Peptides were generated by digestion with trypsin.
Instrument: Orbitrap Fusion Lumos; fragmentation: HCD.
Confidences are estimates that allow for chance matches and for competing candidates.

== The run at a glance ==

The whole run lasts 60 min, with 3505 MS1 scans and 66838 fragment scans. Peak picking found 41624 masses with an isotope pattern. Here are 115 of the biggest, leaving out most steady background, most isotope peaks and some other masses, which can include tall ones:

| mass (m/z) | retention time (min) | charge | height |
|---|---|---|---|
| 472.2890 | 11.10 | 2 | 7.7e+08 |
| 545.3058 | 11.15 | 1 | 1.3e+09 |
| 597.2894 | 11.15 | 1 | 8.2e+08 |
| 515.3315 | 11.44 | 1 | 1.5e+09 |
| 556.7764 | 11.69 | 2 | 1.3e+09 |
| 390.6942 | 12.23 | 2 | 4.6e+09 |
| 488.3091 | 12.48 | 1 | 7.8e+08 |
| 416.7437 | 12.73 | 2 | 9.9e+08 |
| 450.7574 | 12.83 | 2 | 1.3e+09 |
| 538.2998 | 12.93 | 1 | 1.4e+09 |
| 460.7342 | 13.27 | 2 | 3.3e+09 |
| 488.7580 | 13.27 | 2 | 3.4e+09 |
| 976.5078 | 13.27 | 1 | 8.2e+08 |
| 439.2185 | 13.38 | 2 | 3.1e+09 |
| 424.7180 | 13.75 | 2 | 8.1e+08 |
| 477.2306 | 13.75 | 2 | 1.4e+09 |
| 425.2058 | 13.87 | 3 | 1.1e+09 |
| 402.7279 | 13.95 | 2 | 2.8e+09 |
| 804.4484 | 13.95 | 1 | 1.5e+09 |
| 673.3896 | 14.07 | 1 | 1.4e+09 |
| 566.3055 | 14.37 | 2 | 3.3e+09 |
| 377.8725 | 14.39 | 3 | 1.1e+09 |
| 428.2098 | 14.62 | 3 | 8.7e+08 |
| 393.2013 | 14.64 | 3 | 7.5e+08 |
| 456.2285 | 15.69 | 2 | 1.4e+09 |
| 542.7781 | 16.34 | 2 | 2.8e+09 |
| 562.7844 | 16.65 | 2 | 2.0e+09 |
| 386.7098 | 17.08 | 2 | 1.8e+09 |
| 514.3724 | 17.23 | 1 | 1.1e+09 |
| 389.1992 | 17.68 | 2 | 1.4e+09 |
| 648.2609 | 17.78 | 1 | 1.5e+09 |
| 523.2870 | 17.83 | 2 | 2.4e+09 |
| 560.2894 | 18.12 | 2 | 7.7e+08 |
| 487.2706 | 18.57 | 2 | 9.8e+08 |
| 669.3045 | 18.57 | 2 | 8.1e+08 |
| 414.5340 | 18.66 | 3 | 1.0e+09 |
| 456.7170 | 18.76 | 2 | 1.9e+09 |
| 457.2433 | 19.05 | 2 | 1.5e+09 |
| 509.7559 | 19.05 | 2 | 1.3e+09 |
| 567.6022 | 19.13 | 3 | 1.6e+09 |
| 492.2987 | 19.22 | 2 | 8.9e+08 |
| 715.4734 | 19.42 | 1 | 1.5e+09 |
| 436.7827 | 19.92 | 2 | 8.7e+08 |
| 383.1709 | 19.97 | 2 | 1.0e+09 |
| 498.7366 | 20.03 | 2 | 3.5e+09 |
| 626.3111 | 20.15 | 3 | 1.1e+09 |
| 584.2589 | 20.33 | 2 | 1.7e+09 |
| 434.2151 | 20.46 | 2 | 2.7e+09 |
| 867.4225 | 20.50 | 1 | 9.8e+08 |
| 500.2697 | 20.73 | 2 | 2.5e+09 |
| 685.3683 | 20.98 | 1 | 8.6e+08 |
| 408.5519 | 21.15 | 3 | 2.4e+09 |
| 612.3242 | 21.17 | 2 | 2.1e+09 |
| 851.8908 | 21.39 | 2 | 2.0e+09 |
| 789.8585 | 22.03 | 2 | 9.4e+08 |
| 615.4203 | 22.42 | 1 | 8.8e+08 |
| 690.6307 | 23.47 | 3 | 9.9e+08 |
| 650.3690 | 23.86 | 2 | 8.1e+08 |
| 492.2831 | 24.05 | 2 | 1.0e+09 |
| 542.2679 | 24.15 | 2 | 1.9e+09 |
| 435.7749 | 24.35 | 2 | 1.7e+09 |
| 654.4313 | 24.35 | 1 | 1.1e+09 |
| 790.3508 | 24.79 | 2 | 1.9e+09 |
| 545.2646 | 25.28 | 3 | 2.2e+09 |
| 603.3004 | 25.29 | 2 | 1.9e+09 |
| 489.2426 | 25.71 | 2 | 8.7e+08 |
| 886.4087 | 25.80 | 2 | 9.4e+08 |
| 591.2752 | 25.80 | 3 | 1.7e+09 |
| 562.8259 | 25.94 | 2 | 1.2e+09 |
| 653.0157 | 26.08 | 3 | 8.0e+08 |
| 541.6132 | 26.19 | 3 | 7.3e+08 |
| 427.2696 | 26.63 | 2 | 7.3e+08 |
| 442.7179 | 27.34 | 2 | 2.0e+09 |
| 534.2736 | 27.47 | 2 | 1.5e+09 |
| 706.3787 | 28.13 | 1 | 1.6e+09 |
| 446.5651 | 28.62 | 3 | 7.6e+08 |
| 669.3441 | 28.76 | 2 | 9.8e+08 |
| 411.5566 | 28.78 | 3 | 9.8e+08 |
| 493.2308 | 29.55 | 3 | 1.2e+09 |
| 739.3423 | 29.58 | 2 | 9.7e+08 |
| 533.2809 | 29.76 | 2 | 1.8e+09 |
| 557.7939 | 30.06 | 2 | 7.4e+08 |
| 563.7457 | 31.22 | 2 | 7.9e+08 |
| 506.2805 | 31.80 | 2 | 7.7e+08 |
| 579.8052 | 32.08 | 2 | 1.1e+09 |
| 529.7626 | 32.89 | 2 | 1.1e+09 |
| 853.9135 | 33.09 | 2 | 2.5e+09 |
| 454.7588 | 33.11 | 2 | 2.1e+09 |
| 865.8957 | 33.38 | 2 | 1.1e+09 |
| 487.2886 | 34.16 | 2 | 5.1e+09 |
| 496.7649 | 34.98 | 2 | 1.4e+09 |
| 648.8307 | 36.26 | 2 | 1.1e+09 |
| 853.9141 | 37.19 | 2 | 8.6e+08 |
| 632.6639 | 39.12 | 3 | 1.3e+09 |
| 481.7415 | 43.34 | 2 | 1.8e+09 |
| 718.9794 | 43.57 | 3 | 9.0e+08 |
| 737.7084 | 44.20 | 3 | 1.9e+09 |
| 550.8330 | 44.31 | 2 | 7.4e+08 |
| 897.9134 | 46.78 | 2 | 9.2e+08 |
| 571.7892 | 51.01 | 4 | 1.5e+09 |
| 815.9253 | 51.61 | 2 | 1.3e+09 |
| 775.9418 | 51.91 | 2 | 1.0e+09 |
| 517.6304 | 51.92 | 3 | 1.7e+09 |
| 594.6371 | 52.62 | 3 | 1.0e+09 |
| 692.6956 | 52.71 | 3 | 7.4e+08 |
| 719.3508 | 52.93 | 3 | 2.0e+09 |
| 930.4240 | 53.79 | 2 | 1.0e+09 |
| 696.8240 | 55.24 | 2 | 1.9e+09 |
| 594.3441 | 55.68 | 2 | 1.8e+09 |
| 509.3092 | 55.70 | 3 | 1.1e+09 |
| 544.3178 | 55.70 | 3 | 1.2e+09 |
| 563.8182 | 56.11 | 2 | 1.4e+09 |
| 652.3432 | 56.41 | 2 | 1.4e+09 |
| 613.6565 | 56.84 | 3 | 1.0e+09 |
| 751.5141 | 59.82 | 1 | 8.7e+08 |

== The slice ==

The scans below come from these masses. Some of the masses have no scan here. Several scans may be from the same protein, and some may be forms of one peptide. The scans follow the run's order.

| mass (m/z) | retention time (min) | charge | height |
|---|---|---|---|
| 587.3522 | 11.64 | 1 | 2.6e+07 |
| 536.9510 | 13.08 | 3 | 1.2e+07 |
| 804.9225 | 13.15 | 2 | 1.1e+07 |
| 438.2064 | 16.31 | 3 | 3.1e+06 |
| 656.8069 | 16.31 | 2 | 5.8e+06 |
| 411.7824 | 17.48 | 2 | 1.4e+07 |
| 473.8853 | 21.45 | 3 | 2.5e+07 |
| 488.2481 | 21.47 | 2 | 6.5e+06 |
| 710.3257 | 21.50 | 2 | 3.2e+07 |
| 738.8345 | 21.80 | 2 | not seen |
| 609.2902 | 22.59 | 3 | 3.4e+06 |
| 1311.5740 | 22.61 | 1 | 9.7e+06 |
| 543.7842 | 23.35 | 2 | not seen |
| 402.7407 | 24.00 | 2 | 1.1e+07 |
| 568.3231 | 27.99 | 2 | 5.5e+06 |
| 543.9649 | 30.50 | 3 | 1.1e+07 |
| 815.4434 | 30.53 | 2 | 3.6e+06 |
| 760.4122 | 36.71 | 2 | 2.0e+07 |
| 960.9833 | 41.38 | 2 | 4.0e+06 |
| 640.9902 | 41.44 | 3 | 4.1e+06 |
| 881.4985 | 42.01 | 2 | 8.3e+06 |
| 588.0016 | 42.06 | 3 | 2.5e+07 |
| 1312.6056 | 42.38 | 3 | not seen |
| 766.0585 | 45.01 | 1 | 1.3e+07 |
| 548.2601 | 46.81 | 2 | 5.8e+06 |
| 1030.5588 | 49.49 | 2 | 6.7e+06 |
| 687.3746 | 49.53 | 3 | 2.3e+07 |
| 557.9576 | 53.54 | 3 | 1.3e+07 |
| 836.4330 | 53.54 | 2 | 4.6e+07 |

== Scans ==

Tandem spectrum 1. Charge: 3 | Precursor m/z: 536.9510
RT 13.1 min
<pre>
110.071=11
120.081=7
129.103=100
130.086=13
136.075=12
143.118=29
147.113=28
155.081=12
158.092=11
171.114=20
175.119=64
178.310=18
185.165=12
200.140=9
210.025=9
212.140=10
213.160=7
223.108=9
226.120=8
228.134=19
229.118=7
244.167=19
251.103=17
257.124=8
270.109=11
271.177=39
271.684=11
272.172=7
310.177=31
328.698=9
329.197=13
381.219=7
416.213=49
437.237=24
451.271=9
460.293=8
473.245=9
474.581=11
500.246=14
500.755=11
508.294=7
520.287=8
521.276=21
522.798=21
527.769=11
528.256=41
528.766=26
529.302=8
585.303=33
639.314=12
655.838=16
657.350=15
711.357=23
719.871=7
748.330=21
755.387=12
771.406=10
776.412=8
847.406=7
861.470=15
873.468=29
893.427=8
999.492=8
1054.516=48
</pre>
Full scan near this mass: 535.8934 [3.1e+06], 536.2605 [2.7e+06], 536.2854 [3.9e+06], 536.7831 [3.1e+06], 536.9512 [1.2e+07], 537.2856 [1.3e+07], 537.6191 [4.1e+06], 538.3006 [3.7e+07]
Best match: VAQGAKPGEGGQLPGDK
Conf.: confident
Other candidates: none
Annotated peaks: y1-H2O+ 129.103, y1-NH3+ 130.086, a2+ 143.118, y1+ 147.113, b2+ 171.114, int AQG 257.124, int PGD 270.109, a3+ 271.177, y4+ 416.213, y11++ 527.769, y5+ 529.302, y14++ 655.838, y6+ 657.350, y15-NH3++ 711.357, y15++ 719.871, y16++ 755.387, y8+ 771.406, y11+ 1054.516

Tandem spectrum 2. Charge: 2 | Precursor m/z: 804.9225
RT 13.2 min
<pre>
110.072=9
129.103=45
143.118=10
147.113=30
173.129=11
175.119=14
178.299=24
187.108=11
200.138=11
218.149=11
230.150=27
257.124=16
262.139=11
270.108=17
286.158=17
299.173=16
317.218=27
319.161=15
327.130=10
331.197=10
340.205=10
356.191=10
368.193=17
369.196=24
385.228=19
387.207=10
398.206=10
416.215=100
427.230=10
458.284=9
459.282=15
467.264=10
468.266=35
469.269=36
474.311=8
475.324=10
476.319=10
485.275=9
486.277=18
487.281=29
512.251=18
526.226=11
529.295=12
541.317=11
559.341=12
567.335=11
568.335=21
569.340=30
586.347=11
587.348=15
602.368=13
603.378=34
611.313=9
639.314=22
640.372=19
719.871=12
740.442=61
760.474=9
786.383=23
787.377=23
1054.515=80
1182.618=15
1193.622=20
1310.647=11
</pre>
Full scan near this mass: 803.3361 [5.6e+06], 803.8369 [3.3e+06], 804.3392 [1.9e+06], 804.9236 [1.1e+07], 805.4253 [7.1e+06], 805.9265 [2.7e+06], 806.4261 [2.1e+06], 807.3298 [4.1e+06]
The same neutral mass as scan 1, in a different charge state and at about the same time. Recurring here: scan 1's y1+, y4+, y5+, y11+ and y15++.
Best match: VAQGAKPGEGGQLPGDK
Conf.: confident
Other candidates: none
Annotated peaks: y1-H2O+ 129.103, a2+ 143.118, y1+ 147.113, int AQG 257.124, y2+ 262.139, int PGD 270.108, b3+ 299.173, y3+ 319.161, b4+ 356.191, y4-H2O+ 398.206, y4+ 416.215, b5+ 427.230, int PGEGGQ 526.226, y5+ 529.295, y15++ 719.871, y11+ 1054.515, y12+ 1182.618, b13+ 1193.622, y14+ 1310.647

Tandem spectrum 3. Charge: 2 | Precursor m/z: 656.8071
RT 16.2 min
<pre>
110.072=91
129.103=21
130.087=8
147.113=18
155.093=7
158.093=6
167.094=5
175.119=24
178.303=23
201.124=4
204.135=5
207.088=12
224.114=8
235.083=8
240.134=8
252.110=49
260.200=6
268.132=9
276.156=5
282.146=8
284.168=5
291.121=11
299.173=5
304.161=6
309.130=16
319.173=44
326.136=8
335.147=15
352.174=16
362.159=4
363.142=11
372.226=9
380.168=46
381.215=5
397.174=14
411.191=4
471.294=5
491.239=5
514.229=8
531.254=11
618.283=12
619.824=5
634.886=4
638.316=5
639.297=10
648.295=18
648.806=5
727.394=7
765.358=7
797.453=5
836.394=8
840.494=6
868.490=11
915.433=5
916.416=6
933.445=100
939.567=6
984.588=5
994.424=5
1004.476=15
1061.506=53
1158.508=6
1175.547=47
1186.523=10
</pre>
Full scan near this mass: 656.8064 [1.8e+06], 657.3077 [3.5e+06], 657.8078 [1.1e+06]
Best match: HNGAPAFSPDGSR
Conf.: confident
Other candidates: none
Annotated peaks: imm. H 110.072, y1-NH3+ 158.093, y1+ 175.119, a2+ 224.114, b2-NH3+ 235.083, int APA 240.134, b2+ 252.110, b3-H2O+ 291.121, b3+ 309.130, y3+ 319.173, a4+ 352.174, b4-H2O+ 362.159, b4-NH3+ 363.142, b4+ 380.168, y5-NH3+ 514.229, y5+ 531.254, y6+ 618.283, parent-NH3++ 648.295, y7+ 765.358, y8+ 836.394, y9-H2O+ 915.433, y9-NH3+ 916.416, y9+ 933.445, y10+ 1004.476, y11+ 1061.506, y12-NH3+ 1158.508, y12+ 1175.547

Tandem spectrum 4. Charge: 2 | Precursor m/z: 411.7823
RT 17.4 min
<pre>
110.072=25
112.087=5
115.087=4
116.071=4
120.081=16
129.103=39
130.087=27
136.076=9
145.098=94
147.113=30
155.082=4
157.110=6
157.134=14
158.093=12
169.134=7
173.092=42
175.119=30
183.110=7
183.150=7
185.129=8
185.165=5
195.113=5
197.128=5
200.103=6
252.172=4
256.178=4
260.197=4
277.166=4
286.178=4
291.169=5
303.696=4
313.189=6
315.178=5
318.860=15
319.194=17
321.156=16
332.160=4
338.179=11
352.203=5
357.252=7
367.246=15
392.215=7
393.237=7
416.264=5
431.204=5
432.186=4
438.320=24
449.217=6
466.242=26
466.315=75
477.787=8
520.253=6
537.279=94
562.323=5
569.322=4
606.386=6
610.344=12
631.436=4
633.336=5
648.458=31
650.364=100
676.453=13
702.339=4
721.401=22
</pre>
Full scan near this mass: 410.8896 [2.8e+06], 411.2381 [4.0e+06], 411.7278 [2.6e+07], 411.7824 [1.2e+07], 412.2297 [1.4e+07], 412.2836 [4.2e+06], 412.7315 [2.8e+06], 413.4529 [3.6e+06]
Best match: RPLVPLK
Conf.: probable
Other candidates: none
Annotated peaks: imm. R-NH3 112.087, y1-H2O+ 129.103, y1-NH3+ 130.087, y1+ 147.113, y2+ 260.197, y3+ 357.252, b3+ 367.246, a4+ 438.320, b4+ 466.315, a6+ 648.458, b6+ 676.453
Probable co-eluting peptide: TALAQYR, 2+, precursor 411.73. Ions: b2+ 173.092, y1+ 175.119, b3+ 286.178, y3+ 466.242, y4+ 537.279, y5+ 650.364, y6+ 721.401

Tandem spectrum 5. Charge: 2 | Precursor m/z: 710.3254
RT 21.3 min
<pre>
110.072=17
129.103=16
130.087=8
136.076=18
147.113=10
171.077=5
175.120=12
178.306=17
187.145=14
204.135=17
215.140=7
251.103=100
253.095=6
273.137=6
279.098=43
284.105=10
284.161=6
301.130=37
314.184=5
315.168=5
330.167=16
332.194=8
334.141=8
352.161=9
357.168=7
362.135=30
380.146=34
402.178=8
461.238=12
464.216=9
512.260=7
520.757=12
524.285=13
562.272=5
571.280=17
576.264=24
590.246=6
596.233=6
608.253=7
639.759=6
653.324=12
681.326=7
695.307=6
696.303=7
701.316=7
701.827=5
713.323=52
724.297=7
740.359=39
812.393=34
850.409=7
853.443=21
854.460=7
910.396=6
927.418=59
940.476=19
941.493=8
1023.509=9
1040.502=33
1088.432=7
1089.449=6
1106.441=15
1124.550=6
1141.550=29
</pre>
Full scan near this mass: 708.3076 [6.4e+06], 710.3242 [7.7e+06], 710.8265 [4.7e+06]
Best match: DYTLDVHDEQGK
Conf.: confident
Other candidates: none
Annotated peaks: imm. H 110.072, y1-H2O+ 129.103, y1-NH3+ 130.087, imm. Y 136.076, y1+ 147.113, int TL-CO 187.145, y2+ 204.135, int TL 215.140, a2+ 251.103, int HD 253.095, b2+ 279.098, y3-H2O+ 314.184, y3-NH3+ 315.168, int TLD 330.167, y3+ 332.194, int DVH 352.161, y6++ 357.168, b3-H2O+ 362.135, b3+ 380.146, y4+ 461.238, y8++ 464.216, y9++ 520.757, y10-H2O++ 562.272, y10++ 571.280, y5+ 576.264, b5-H2O+ 590.246, b5+ 608.253, y6-H2O+ 695.307, y6-NH3+ 696.303, parent-H2O++ 701.316, y6+ 713.323, y7+ 812.393, y8-NH3+ 910.396, y8+ 927.418, y9+ 1040.502, y10+ 1141.550

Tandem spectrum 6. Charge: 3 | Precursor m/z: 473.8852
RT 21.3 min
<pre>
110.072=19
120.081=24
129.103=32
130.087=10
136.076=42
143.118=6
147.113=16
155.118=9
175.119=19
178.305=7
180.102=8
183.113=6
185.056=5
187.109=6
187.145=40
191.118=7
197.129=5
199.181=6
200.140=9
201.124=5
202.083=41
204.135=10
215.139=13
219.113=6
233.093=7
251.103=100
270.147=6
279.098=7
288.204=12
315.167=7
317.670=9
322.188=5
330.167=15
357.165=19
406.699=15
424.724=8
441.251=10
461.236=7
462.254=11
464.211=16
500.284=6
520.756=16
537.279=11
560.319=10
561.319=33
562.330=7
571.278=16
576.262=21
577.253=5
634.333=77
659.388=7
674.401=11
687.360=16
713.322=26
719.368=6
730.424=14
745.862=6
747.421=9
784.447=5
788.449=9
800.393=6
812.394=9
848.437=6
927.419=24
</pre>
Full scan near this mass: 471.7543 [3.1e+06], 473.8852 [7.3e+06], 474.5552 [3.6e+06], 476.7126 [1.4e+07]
Same neutral mass as scan 5, at another charge and at about the same time. The peaks in common include that scan's y5+, y6+, y6++, y7+, y8+, y8++, y9++ and y10++.
Best match: DYTLDVHDEQGK
Conf.: confident
Other candidates: none
Annotated peaks: imm. H 110.072, y1-H2O+ 129.103, y1-NH3+ 130.087, imm. Y 136.076, y1+ 147.113, y2-NH3+ 187.109, int TL-CO 187.145, int TL-H2O 197.129, y2+ 204.135, int TL 215.139, a2+ 251.103, b2+ 279.098, y3-NH3+ 315.167, int TLD 330.167, y6++ 357.165, y7++ 406.699, y4+ 461.236, y8++ 464.211, y9++ 520.756, y10++ 571.278, y5+ 576.262, y6+ 713.322, y7+ 812.394, y8+ 927.419

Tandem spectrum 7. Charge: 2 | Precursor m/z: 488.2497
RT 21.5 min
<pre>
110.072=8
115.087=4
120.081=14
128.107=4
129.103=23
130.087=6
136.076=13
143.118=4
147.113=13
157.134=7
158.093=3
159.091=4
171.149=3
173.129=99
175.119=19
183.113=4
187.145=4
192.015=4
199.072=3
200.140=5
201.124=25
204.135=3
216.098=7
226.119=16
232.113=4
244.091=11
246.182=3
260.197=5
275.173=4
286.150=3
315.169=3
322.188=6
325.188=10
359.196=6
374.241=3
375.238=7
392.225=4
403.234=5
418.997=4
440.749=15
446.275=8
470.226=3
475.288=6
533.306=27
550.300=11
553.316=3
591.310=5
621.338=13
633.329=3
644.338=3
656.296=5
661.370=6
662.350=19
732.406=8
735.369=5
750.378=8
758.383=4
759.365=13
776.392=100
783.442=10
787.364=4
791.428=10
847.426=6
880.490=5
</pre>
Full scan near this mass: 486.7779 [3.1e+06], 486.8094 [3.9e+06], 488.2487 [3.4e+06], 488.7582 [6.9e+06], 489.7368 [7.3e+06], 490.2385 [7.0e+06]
Best match: (cam)-ADAWTVGAK
Conf.: likely
Other candidates: AD(cam)AWTVGAK [unlikely]
Localization is not certain.
Annotated peaks (first sequence): y1-H2O+ 129.103, y1-NH3+ 130.087, y1+ 147.113, imm. W 159.091, y2-H2O+ 200.140, y2-NH3+ 201.124, a2+ 216.098, b2+ 244.091, y3+ 275.173, y4+ 374.241, y5+ 475.288, y6-NH3+ 644.338, y6+ 661.370, y7+ 732.406, y8+ 847.426

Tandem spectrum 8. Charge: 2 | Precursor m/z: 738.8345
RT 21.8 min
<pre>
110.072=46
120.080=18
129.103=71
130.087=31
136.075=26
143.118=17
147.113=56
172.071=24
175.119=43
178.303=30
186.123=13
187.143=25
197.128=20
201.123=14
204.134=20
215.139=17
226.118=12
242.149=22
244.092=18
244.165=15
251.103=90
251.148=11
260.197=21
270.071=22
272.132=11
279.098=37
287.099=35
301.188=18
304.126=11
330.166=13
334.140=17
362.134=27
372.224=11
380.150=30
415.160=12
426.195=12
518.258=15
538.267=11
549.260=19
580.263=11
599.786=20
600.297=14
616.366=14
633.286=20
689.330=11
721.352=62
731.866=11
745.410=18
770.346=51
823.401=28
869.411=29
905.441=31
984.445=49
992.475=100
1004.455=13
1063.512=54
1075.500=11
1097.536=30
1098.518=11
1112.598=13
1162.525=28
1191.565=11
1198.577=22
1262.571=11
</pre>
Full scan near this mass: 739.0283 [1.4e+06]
Compared with scan 5, the neutral mass is about 57.02 Da heavier. Shared peaks include that scan's b2+, b3+, y1+ and y2+. Moved by the same mass: that scan's y4+ to 518.258, y5+ to 633.286, y6+ to 770.346, y7+ to 869.411, y8+ to 984.445.
Best match: DYTLDVHDE(cam)QGK
Conf.: likely
Other candidates: none
Annotated peaks: imm. H 110.072, y1-H2O+ 129.103, y1-NH3+ 130.087, imm. Y 136.075, y1+ 147.113, y2-H2O+ 186.123, y2+ 204.134, a2+ 251.103, b2+ 279.098, int TLD 330.166, b3-H2O+ 362.134, b3+ 380.150, y4+ 518.258, y9++ 549.260, y10++ 599.786, y5+ 633.286, y6+ 770.346, y7+ 869.411, y8+ 984.445, y9+ 1097.536, y10+ 1198.577

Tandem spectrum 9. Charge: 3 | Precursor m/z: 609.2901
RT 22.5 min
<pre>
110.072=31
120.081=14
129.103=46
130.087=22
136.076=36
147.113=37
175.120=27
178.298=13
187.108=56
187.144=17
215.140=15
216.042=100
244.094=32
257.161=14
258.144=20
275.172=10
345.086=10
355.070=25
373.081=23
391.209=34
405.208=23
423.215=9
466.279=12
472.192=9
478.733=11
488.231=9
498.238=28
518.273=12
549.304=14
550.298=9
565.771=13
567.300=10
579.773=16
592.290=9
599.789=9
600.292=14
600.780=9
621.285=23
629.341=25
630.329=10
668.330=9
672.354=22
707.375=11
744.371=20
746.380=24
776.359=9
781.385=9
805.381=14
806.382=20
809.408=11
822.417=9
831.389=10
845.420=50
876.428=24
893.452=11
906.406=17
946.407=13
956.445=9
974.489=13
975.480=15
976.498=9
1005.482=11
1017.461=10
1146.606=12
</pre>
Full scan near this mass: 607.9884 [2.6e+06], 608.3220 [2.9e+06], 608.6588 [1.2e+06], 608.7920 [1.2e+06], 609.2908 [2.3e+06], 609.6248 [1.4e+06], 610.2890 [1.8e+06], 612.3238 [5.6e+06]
Best match: DVFRPGHADYTYEQK
Conf.: confident
Other candidates: none
Annotated peaks: imm. H 110.072, imm. F 120.081, y1-H2O+ 129.103, y1-NH3+ 130.087, imm. Y 136.076, y1+ 147.113, a2+ 187.108, y2-H2O+ 257.161, y2-NH3+ 258.144, y2+ 275.172, b7++ 405.208, b9++ 498.238, b4+ 518.273, b10++ 579.773, b11-H2O++ 621.285, y5+ 668.330, b6+ 672.354, b13++ 776.359, y13++ 806.382, b7+ 809.408, y6+ 831.389, y7+ 946.407, y8+ 1017.461

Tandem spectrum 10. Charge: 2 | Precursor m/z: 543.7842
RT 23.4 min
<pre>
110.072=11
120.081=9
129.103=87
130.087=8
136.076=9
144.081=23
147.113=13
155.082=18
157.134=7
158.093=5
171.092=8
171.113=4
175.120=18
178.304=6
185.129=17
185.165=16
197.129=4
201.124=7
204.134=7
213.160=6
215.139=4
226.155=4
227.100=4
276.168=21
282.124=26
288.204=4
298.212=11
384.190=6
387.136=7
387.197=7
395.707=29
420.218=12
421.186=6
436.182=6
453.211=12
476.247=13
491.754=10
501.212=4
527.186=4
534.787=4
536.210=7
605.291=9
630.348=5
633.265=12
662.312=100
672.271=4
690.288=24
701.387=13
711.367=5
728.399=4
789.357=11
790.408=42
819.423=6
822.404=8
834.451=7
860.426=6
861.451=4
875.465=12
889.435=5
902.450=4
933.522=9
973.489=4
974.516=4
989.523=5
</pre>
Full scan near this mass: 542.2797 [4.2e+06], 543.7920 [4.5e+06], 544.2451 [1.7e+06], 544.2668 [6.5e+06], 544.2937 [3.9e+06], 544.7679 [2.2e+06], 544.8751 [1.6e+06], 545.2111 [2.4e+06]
Best match: IALVGPN(deam)GC(cam)GK
Conf.: confident
Other candidates: none
Annotated peaks: y1-H2O+ 129.103, y1-NH3+ 130.087, y1+ 147.113, a2+ 157.134, b2+ 185.129, y2+ 204.134, b3+ 298.212, y4+ 421.186, y5+ 536.210, y6+ 633.265, y7+ 690.288, y8+ 789.357, y9+ 902.450, y10+ 973.489

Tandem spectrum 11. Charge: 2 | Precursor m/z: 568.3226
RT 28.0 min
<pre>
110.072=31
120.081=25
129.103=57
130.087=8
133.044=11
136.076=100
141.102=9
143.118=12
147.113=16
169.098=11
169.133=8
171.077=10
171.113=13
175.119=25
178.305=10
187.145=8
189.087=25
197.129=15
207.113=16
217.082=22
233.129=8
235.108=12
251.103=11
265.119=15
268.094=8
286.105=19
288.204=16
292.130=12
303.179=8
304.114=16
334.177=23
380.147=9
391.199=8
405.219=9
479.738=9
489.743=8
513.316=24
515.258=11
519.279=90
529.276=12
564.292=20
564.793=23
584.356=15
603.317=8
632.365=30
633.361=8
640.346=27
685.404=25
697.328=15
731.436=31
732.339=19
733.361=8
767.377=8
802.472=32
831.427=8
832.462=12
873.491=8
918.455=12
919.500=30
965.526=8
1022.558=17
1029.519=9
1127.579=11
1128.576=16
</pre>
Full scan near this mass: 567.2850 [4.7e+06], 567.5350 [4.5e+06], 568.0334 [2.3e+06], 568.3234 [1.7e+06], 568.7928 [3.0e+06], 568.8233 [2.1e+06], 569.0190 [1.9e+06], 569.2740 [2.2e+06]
Best match: LGYAVIPSSTK
Conf.: confident
Other candidates: none
Annotated peaks: y1-H2O+ 129.103, y1-NH3+ 130.087, imm. Y 136.076, a2+ 143.118, y1+ 147.113, b2+ 171.113, int GYA 292.130, b3+ 334.177, int GYAV 391.199, b4+ 405.219, y5+ 519.279, y6+ 632.365, y7+ 731.436, y8+ 802.472, y9+ 965.526, y10+ 1022.558

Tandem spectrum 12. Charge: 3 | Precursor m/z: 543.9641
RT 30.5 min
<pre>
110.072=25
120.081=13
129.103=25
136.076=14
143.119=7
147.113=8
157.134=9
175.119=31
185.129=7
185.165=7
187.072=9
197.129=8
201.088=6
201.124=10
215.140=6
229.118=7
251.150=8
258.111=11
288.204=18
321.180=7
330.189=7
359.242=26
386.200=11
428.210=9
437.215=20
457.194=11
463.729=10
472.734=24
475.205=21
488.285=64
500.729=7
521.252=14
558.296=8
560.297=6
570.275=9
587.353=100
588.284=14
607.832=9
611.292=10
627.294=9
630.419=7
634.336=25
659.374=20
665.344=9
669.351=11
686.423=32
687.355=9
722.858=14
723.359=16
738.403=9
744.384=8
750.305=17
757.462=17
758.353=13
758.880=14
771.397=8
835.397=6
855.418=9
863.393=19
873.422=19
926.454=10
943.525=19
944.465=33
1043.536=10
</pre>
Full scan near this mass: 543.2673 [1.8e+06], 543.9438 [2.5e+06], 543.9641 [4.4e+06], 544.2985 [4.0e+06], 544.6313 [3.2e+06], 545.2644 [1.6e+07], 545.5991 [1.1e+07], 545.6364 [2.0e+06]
Best match: EAHHIVGEAVVEAIR
Conf.: confident
Other candidates: none
Annotated peaks: imm. H 110.072, int AI-CO 157.134, y1+ 175.119, int AI 185.129, int GE 187.072, b2+ 201.088, int VE-CO 201.124, int VE 229.118, int HI 251.150, int GEA 258.111, y2+ 288.204, y3+ 359.242, b8-H2O++ 428.210, b8++ 437.215, b4-H2O+ 457.194, b9-H2O++ 463.729, b9++ 472.734, b4+ 475.205, y4+ 488.285, a5+ 560.297, b5-H2O+ 570.275, y5+ 587.353, b5+ 588.284, b6-H2O+ 669.351, y6+ 686.423, b6+ 687.355, b7+ 744.384, y7+ 757.462, b8-H2O+ 855.418, b8+ 873.422, b9-H2O+ 926.454, y9+ 943.525, b9+ 944.465, b10+ 1043.536

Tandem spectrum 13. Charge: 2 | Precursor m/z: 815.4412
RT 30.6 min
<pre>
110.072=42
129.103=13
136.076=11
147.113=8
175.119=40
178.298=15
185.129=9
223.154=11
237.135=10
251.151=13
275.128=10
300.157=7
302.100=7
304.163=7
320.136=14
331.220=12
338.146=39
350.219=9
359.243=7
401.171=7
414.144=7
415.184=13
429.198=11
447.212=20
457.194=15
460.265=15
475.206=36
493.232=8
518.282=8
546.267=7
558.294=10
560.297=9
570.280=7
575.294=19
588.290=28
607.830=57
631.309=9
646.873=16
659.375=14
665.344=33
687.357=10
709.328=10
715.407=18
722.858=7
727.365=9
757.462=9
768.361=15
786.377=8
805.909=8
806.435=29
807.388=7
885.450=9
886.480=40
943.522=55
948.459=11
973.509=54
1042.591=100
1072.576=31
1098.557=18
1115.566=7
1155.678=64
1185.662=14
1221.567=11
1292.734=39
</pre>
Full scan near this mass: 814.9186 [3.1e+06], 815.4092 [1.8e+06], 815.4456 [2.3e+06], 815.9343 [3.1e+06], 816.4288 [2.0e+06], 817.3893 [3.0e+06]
Same neutral mass as scan 12, in a different charge state and at about the same time. Recurring here: that scan's b4+, b5+, b6+, y1+, y3+, y7+ and y9+.
Best match: EAHHIVGEAVVEAIR
Conf.: confident
Other candidates: none
Annotated peaks: imm. H 110.072, y1+ 175.119, int HI-CO 223.154, int HI 251.151, int HH 275.128, b3-H2O+ 320.136, b3+ 338.146, int HIV 350.219, y3+ 359.243, a4+ 447.212, b4-H2O+ 457.194, b4+ 475.206, a5+ 560.297, b5-H2O+ 570.280, b5+ 588.290, y12++ 646.873, b6+ 687.357, y13++ 715.407, y7+ 757.462, parent-H2O++ 806.435, y9+ 943.522, y10+ 1042.591, y11+ 1155.678, y12+ 1292.734
Probable co-eluting peptide: IADDVGGVVLDDERR, 2+, precursor 814.92. Ions: b2+ 185.129, b3+ 300.157, y2+ 331.220, b4+ 415.184, y3+ 460.265, y4+ 575.294, b8+ 727.365

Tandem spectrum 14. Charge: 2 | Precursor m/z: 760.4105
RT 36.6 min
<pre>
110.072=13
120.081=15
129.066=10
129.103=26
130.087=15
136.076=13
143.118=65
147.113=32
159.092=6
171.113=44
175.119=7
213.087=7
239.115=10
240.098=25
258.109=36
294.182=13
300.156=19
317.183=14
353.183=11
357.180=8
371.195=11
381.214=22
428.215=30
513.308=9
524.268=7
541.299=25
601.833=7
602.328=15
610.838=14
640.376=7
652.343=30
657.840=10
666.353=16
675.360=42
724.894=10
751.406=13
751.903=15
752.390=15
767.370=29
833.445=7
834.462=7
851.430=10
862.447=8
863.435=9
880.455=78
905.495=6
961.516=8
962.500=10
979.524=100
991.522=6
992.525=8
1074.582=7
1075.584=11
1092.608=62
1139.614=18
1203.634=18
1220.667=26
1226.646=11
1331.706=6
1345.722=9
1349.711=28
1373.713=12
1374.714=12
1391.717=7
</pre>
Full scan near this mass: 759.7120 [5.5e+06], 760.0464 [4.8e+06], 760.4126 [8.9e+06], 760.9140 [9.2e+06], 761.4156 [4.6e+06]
Best match: unidentified

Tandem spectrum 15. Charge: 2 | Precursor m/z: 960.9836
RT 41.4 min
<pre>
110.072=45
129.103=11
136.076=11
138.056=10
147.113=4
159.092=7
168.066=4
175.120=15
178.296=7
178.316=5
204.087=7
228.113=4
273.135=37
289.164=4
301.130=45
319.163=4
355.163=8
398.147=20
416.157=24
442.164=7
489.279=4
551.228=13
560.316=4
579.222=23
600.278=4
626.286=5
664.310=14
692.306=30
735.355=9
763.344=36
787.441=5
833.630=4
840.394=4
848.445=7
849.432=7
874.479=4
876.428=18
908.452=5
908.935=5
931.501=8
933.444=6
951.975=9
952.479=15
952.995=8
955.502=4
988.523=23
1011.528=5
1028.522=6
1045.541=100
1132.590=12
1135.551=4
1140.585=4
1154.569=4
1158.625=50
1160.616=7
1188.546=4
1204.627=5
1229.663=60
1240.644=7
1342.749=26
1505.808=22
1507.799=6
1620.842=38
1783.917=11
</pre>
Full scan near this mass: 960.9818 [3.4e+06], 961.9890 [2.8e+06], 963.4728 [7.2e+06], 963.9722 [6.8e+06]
Best match: HYDYLAIGGGSGGIASINR
Conf.: confident
Other candidates: none
Annotated peaks: imm. H 110.072, imm. Y 136.076, y1+ 175.120, a2+ 273.135, y2+ 289.164, b2+ 301.130, b3-H2O+ 398.147, b3+ 416.157, int YDY 442.164, y4+ 489.279, a4+ 551.228, y5+ 560.316, b4+ 579.222, a5+ 664.310, b5+ 692.306, b6+ 763.344, y8+ 787.441, y9+ 874.479, b7+ 876.428, y10+ 931.501, b8+ 933.444, parent-H2O++ 951.975, parent-NH3++ 952.479, y11+ 988.523, y12-NH3+ 1028.522, y12+ 1045.541, y13+ 1158.625, y14+ 1229.663, y15+ 1342.749, y16+ 1505.808, y17+ 1620.842, y18+ 1783.917

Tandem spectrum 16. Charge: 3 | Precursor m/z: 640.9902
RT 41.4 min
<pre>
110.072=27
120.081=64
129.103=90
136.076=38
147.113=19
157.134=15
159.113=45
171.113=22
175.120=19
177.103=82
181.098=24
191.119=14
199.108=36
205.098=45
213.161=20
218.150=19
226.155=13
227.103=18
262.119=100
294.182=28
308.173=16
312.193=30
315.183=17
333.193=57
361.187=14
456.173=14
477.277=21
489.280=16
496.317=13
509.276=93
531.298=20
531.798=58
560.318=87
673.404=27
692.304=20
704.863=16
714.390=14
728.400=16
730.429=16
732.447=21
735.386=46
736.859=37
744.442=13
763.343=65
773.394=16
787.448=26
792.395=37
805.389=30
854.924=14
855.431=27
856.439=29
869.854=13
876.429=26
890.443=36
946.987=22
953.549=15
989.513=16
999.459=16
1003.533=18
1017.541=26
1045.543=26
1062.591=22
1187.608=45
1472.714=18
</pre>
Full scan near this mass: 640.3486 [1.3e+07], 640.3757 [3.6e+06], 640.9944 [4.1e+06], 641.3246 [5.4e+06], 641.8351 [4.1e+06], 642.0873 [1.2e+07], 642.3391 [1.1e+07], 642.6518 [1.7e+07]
Same neutral mass as scan 15, in a different charge state and at about the same time. Recurring here: that scan's b5+, b6+, b7+, y1+, y4+, y5+, y8+ and y12+.
Best match: HYDYLAIGGGSGGIASINR
Conf.: confident
Other candidates: none
Annotated peaks: imm. H 110.072, imm. Y 136.076, y1+ 175.120, y4+ 489.280, y5+ 560.318, y6+ 673.404, b5+ 692.304, y7+ 730.429, b6+ 763.343, y8+ 787.448, b7+ 876.429, y12+ 1045.543
Probable co-eluting peptide: GFGVPTLIAVHPENDPKGEGM(ox)AIAK, 4+, precursor 641.84. Ions: y1+ 147.113, b2+ 205.098, y2+ 218.150, b3+ 262.119, b4+ 361.187, y8+ 792.395, y10+ 1017.541, y14+ 1472.714

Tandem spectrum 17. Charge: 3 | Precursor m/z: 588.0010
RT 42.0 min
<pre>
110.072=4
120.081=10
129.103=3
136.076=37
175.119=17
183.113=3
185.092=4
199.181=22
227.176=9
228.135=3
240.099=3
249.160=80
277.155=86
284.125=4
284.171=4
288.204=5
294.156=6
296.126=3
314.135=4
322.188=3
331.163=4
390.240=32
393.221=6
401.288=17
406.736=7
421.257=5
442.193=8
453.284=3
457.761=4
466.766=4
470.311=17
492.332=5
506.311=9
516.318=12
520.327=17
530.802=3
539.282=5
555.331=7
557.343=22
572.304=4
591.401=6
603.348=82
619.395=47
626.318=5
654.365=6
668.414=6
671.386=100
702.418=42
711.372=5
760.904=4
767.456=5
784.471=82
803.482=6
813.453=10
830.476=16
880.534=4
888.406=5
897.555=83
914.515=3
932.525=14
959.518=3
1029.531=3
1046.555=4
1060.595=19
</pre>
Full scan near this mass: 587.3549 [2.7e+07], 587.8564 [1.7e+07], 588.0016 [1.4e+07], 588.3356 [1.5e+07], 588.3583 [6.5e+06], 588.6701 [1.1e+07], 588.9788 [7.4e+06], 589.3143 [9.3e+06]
Best match: LIGHVVPSEQVSDILR
Conf.: confident
Other candidates: none
Annotated peaks: imm. H 110.072, y1+ 175.119, a2+ 199.181, b2+ 227.176, y2+ 288.204, int GHV 294.156, int PSE-H2O 296.126, int PSE 314.135, y3+ 401.288, y7-H2O++ 406.736, b4+ 421.257, int PSEQ 442.193, b9-H2O++ 457.761, b9++ 466.766, a5+ 492.332, y4+ 516.318, b5+ 520.327, y10++ 572.304, a6+ 591.401, y5+ 603.348, b6+ 619.395, y6+ 702.418, b8+ 803.482, y7-NH3+ 813.453, y7+ 830.476, b9-H2O+ 914.515, b9+ 932.525, y8+ 959.518, y9-NH3+ 1029.531, y9+ 1046.555

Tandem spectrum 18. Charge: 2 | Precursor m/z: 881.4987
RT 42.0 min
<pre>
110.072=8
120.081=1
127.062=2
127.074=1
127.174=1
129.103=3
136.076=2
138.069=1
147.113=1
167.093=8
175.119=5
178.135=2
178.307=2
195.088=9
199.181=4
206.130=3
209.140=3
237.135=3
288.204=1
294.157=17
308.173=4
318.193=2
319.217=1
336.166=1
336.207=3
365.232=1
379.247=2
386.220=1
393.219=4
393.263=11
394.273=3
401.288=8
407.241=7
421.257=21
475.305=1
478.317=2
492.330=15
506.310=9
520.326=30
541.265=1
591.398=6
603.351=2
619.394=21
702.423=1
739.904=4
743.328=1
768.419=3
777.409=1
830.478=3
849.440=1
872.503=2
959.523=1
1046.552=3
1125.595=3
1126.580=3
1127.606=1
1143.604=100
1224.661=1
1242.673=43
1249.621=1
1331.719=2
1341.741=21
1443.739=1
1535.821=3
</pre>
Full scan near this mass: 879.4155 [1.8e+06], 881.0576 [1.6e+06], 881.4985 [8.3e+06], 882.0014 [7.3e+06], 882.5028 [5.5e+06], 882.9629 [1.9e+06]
Same neutral mass as scan 17, in a different charge state and at about the same time. Recurring here: scan 17's y1+, y2+, y3+, y5+, y6+, y7+, y8+ and y9+.
Best match: LIGHVVPSEQVSDILR
Conf.: confident
Other candidates: none
Annotated peaks: imm. H 110.072, int GH-CO 167.093, y1+ 175.119, int GH 195.088, a2+ 199.181, int HV-CO 209.140, int HV 237.135, y2+ 288.204, int GHV 294.157, int IGH 308.173, int HVV 336.207, a4+ 393.263, y3+ 401.288, int IGHV 407.241, b4+ 421.257, a5+ 492.330, b5+ 520.326, int PSEQV 541.265, a6+ 591.398, y5+ 603.351, b6+ 619.394, y6+ 702.423, y13++ 739.904, y14++ 768.419, y7+ 830.478, y8+ 959.523, y9+ 1046.552, y10-H2O+ 1125.595, y10-NH3+ 1126.580, y10+ 1143.604, y11-H2O+ 1224.661, y11+ 1242.673, y12+ 1341.741, y14+ 1535.821

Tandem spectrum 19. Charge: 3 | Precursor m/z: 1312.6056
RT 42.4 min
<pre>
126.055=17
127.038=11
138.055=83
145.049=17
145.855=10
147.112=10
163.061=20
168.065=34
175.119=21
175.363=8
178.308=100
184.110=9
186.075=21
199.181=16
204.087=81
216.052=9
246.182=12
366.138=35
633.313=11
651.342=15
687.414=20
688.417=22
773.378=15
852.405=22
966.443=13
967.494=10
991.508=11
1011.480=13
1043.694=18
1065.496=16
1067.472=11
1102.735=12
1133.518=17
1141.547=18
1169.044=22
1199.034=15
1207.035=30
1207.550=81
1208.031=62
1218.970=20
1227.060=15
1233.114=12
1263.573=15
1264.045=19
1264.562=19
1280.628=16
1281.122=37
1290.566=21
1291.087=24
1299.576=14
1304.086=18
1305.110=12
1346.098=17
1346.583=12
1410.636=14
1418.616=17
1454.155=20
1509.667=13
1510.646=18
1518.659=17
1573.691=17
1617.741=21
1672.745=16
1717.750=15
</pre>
Best match: LLEM(ox)AQAQQAQQGADAGADN(deam)AAQKDDDVVDAEFEEVK
Conf.: possible
Other candidates: LLEM(ox)AQAQQAQQGADAGADNAAQ(deam)KDDDVVDAEFEEVK [unlikely]
Localization is not certain.
Annotated peaks (first sequence): y1+ 147.112, a2+ 199.181, y2+ 246.182, y5-H2O+ 633.313, y5+ 651.342, b7+ 773.378, y8+ 966.443, b9-H2O+ 1011.480, y9+ 1065.496, y21++ 1133.518, y22++ 1169.044, y25++ 1290.566, y26-NH3++ 1346.098, y27++ 1418.616, y28++ 1454.155, y13+ 1509.667, y30-NH3++ 1573.691, y31++ 1617.741, y32-H2O++ 1672.745

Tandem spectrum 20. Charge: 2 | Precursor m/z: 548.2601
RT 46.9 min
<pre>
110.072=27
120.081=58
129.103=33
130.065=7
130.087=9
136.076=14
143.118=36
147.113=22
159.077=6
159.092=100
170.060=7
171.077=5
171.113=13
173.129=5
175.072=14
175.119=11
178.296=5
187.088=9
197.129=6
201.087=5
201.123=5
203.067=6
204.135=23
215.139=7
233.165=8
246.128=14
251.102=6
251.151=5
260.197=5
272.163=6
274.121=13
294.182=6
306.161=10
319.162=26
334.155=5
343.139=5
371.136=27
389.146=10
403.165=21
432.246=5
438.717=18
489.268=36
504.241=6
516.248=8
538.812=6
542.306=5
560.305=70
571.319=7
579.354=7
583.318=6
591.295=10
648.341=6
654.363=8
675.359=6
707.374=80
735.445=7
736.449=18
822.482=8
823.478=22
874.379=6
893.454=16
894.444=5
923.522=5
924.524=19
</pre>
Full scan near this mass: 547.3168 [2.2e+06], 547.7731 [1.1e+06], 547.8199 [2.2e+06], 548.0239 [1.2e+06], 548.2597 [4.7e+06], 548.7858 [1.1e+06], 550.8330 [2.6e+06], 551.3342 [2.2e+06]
Best match: DSWFAGIDGK
Conf.: confident
Other candidates: none
Annotated peaks: imm. F 120.081, y1-H2O+ 129.103, y1-NH3+ 130.087, int GI-CO 143.118, y1+ 147.113, imm. W 159.092, int GI 171.113, a2+ 175.072, b2+ 203.067, y2+ 204.135, int SW 274.121, int WF-CO 306.161, y3+ 319.162, int WF 334.155, b3-H2O+ 371.136, b3+ 389.146, y4+ 432.246, y8-NH3++ 438.717, y5+ 489.268, y6+ 560.305, y7+ 707.374, b8-H2O+ 874.379, y8+ 893.454

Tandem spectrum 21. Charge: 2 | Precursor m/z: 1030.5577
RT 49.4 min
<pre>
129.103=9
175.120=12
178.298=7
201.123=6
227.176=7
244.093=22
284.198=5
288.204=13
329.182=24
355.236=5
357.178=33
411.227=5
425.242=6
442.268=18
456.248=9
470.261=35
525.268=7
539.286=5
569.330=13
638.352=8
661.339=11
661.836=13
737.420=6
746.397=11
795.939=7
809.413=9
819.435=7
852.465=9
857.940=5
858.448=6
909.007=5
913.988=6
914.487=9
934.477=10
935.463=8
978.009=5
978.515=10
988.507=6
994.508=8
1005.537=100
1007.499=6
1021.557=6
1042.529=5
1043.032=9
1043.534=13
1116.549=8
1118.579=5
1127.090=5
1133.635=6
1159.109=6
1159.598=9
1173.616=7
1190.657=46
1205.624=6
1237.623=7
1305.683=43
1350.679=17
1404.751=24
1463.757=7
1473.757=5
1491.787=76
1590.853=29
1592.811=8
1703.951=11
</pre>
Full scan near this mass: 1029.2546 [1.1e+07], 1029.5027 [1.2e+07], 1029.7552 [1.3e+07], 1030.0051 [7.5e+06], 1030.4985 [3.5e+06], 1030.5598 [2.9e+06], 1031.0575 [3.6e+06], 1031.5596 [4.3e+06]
Best match: AGDILVSVDGKPVSSFAELR
Conf.: confident
Other candidates: none
Annotated peaks: y1+ 175.120, int IL 227.176, b3+ 244.093, y2+ 288.204, a4+ 329.182, b4+ 357.178, a5+ 442.268, b5+ 470.261, b6+ 569.330, b7-H2O+ 638.352, b8-H2O+ 737.420, y14++ 746.397, y7+ 809.413, y16++ 852.465, y17++ 909.007, y9-NH3+ 988.507, y9+ 1005.537, parent-H2O++ 1021.557, y10+ 1133.635, y11+ 1190.657, y12+ 1305.683, y13+ 1404.751, y14+ 1491.787, y15+ 1590.853, y16+ 1703.951

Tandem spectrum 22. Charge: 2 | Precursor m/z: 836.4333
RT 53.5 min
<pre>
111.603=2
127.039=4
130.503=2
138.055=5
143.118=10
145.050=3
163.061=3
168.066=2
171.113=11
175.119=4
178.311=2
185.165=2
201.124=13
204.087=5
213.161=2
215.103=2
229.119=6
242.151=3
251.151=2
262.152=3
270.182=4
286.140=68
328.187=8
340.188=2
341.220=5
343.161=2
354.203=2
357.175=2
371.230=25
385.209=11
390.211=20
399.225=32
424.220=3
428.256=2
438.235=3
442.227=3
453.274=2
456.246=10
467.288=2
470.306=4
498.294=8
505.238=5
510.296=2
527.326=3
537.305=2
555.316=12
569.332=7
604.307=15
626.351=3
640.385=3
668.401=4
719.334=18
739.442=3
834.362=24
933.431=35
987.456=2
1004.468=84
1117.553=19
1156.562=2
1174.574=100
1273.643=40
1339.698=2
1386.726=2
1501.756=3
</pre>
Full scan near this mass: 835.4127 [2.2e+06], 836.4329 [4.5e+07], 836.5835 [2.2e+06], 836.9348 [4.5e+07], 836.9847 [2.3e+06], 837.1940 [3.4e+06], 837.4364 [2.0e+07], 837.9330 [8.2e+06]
Best match: AVDIVGIAVDDVDQSR
Conf.: confident
Other candidates: none
Annotated peaks: a2+ 143.118, b2+ 171.113, y1+ 175.119, int IV-CO 185.165, int DI-CO 201.124, int IV 213.161, int VD 215.103, int DI 229.119, int GIA 242.151, y2+ 262.152, int IVG 270.182, b3+ 286.140, int VDI 328.187, int VGIA 341.220, int VDQ 343.161, a4+ 371.230, int DIVG 385.209, y3+ 390.211, b4+ 399.225, b5+ 498.294, y4+ 505.238, b6-H2O+ 537.305, b6+ 555.316, y5+ 604.307, b7+ 668.401, y6+ 719.334, b8+ 739.442, y7+ 834.362, y8+ 933.431, y9+ 1004.468, y10+ 1117.553, y11-H2O+ 1156.562, y11+ 1174.574, y12+ 1273.643, y13+ 1386.726, y14+ 1501.756

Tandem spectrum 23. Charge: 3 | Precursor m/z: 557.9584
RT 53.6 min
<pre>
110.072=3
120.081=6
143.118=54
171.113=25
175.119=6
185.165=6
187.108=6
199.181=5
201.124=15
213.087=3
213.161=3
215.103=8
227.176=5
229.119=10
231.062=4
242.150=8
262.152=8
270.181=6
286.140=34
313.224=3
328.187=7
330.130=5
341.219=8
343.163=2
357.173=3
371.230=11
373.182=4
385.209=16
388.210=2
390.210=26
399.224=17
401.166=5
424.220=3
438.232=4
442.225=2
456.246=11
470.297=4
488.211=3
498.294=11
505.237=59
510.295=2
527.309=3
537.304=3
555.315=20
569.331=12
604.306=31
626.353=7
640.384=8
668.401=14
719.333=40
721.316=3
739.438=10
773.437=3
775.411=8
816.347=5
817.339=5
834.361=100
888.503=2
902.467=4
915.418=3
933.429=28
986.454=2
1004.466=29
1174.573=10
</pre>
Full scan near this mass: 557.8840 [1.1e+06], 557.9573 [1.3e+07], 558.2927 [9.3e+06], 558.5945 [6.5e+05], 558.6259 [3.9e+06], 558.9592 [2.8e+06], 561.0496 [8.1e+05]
Same neutral mass as scan 22, at another charge and at about the same time. Shared peaks include scan 22's y3+, y4+, y5+, y6+, y7+, y8+, y9+ and y11+.
Best match: AVDIVGIAVDDVDQSR
Conf.: confident
Other candidates: none
Annotated peaks: a2+ 143.118, b2+ 171.113, y1+ 175.119, int IV-CO 185.165, int VD-CO 187.108, int DI-CO 201.124, int IV 213.161, int VD 215.103, int DI 229.119, int DD 231.062, int GIA 242.150, y2+ 262.152, int IVG 270.181, b3+ 286.140, int VDI 328.187, int VDD 330.130, int VGIA 341.219, int VDQ 343.163, a4+ 371.230, y3-NH3+ 373.182, int DIVG 385.209, y3+ 390.210, b4+ 399.224, int AVDD 401.166, a5+ 470.297, y4-NH3+ 488.211, b5+ 498.294, y4+ 505.237, b6-H2O+ 537.304, b6+ 555.315, y5+ 604.306, b7+ 668.401, y6+ 719.333, b8+ 739.438, y7-H2O+ 816.347, y7-NH3+ 817.339, y7+ 834.361, y8-H2O+ 915.418, y8+ 933.429, y9-H2O+ 986.454, y9+ 1004.466, y11+ 1174.573

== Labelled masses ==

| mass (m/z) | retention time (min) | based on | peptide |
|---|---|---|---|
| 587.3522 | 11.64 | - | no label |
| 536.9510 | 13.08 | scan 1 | VAQGAKPGEGGQLPGDK |
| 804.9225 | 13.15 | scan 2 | VAQGAKPGEGGQLPGDK |
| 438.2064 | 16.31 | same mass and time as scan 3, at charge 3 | HNGAPAFSPDGSR |
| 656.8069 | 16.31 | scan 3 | HNGAPAFSPDGSR |
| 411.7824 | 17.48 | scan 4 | RPLVPLK |
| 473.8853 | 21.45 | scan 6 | DYTLDVHDEQGK |
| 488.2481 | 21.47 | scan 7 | (cam)-ADAWTVGAK (site uncertain) |
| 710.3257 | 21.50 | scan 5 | DYTLDVHDEQGK |
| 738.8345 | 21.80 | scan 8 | DYTLDVHDE(cam)QGK (uncertain) |
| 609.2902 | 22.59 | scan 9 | DVFRPGHADYTYEQK |
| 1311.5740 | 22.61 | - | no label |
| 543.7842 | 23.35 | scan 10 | IALVGPN(deam)GC(cam)GK |
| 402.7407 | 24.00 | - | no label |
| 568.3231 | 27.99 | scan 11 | LGYAVIPSSTK |
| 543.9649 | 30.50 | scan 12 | EAHHIVGEAVVEAIR |
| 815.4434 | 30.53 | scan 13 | EAHHIVGEAVVEAIR |
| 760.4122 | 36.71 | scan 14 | no label |
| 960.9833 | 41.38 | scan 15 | HYDYLAIGGGSGGIASINR |
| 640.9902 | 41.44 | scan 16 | HYDYLAIGGGSGGIASINR |
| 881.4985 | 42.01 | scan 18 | LIGHVVPSEQVSDILR |
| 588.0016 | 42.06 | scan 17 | LIGHVVPSEQVSDILR |
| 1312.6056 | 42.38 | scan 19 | LLEM(ox)AQAQQAQQGADAGADN(deam)AAQKDDDVVDAEFEEVK (only a guess) |
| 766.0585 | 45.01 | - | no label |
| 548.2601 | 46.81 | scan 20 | DSWFAGIDGK |
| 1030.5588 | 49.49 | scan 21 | AGDILVSVDGKPVSSFAELR |
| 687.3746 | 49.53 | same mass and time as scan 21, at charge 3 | AGDILVSVDGKPVSSFAELR |
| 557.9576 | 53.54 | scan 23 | AVDIVGIAVDDVDQSR |
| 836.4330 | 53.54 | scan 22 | AVDIVGIAVDDVDQSR |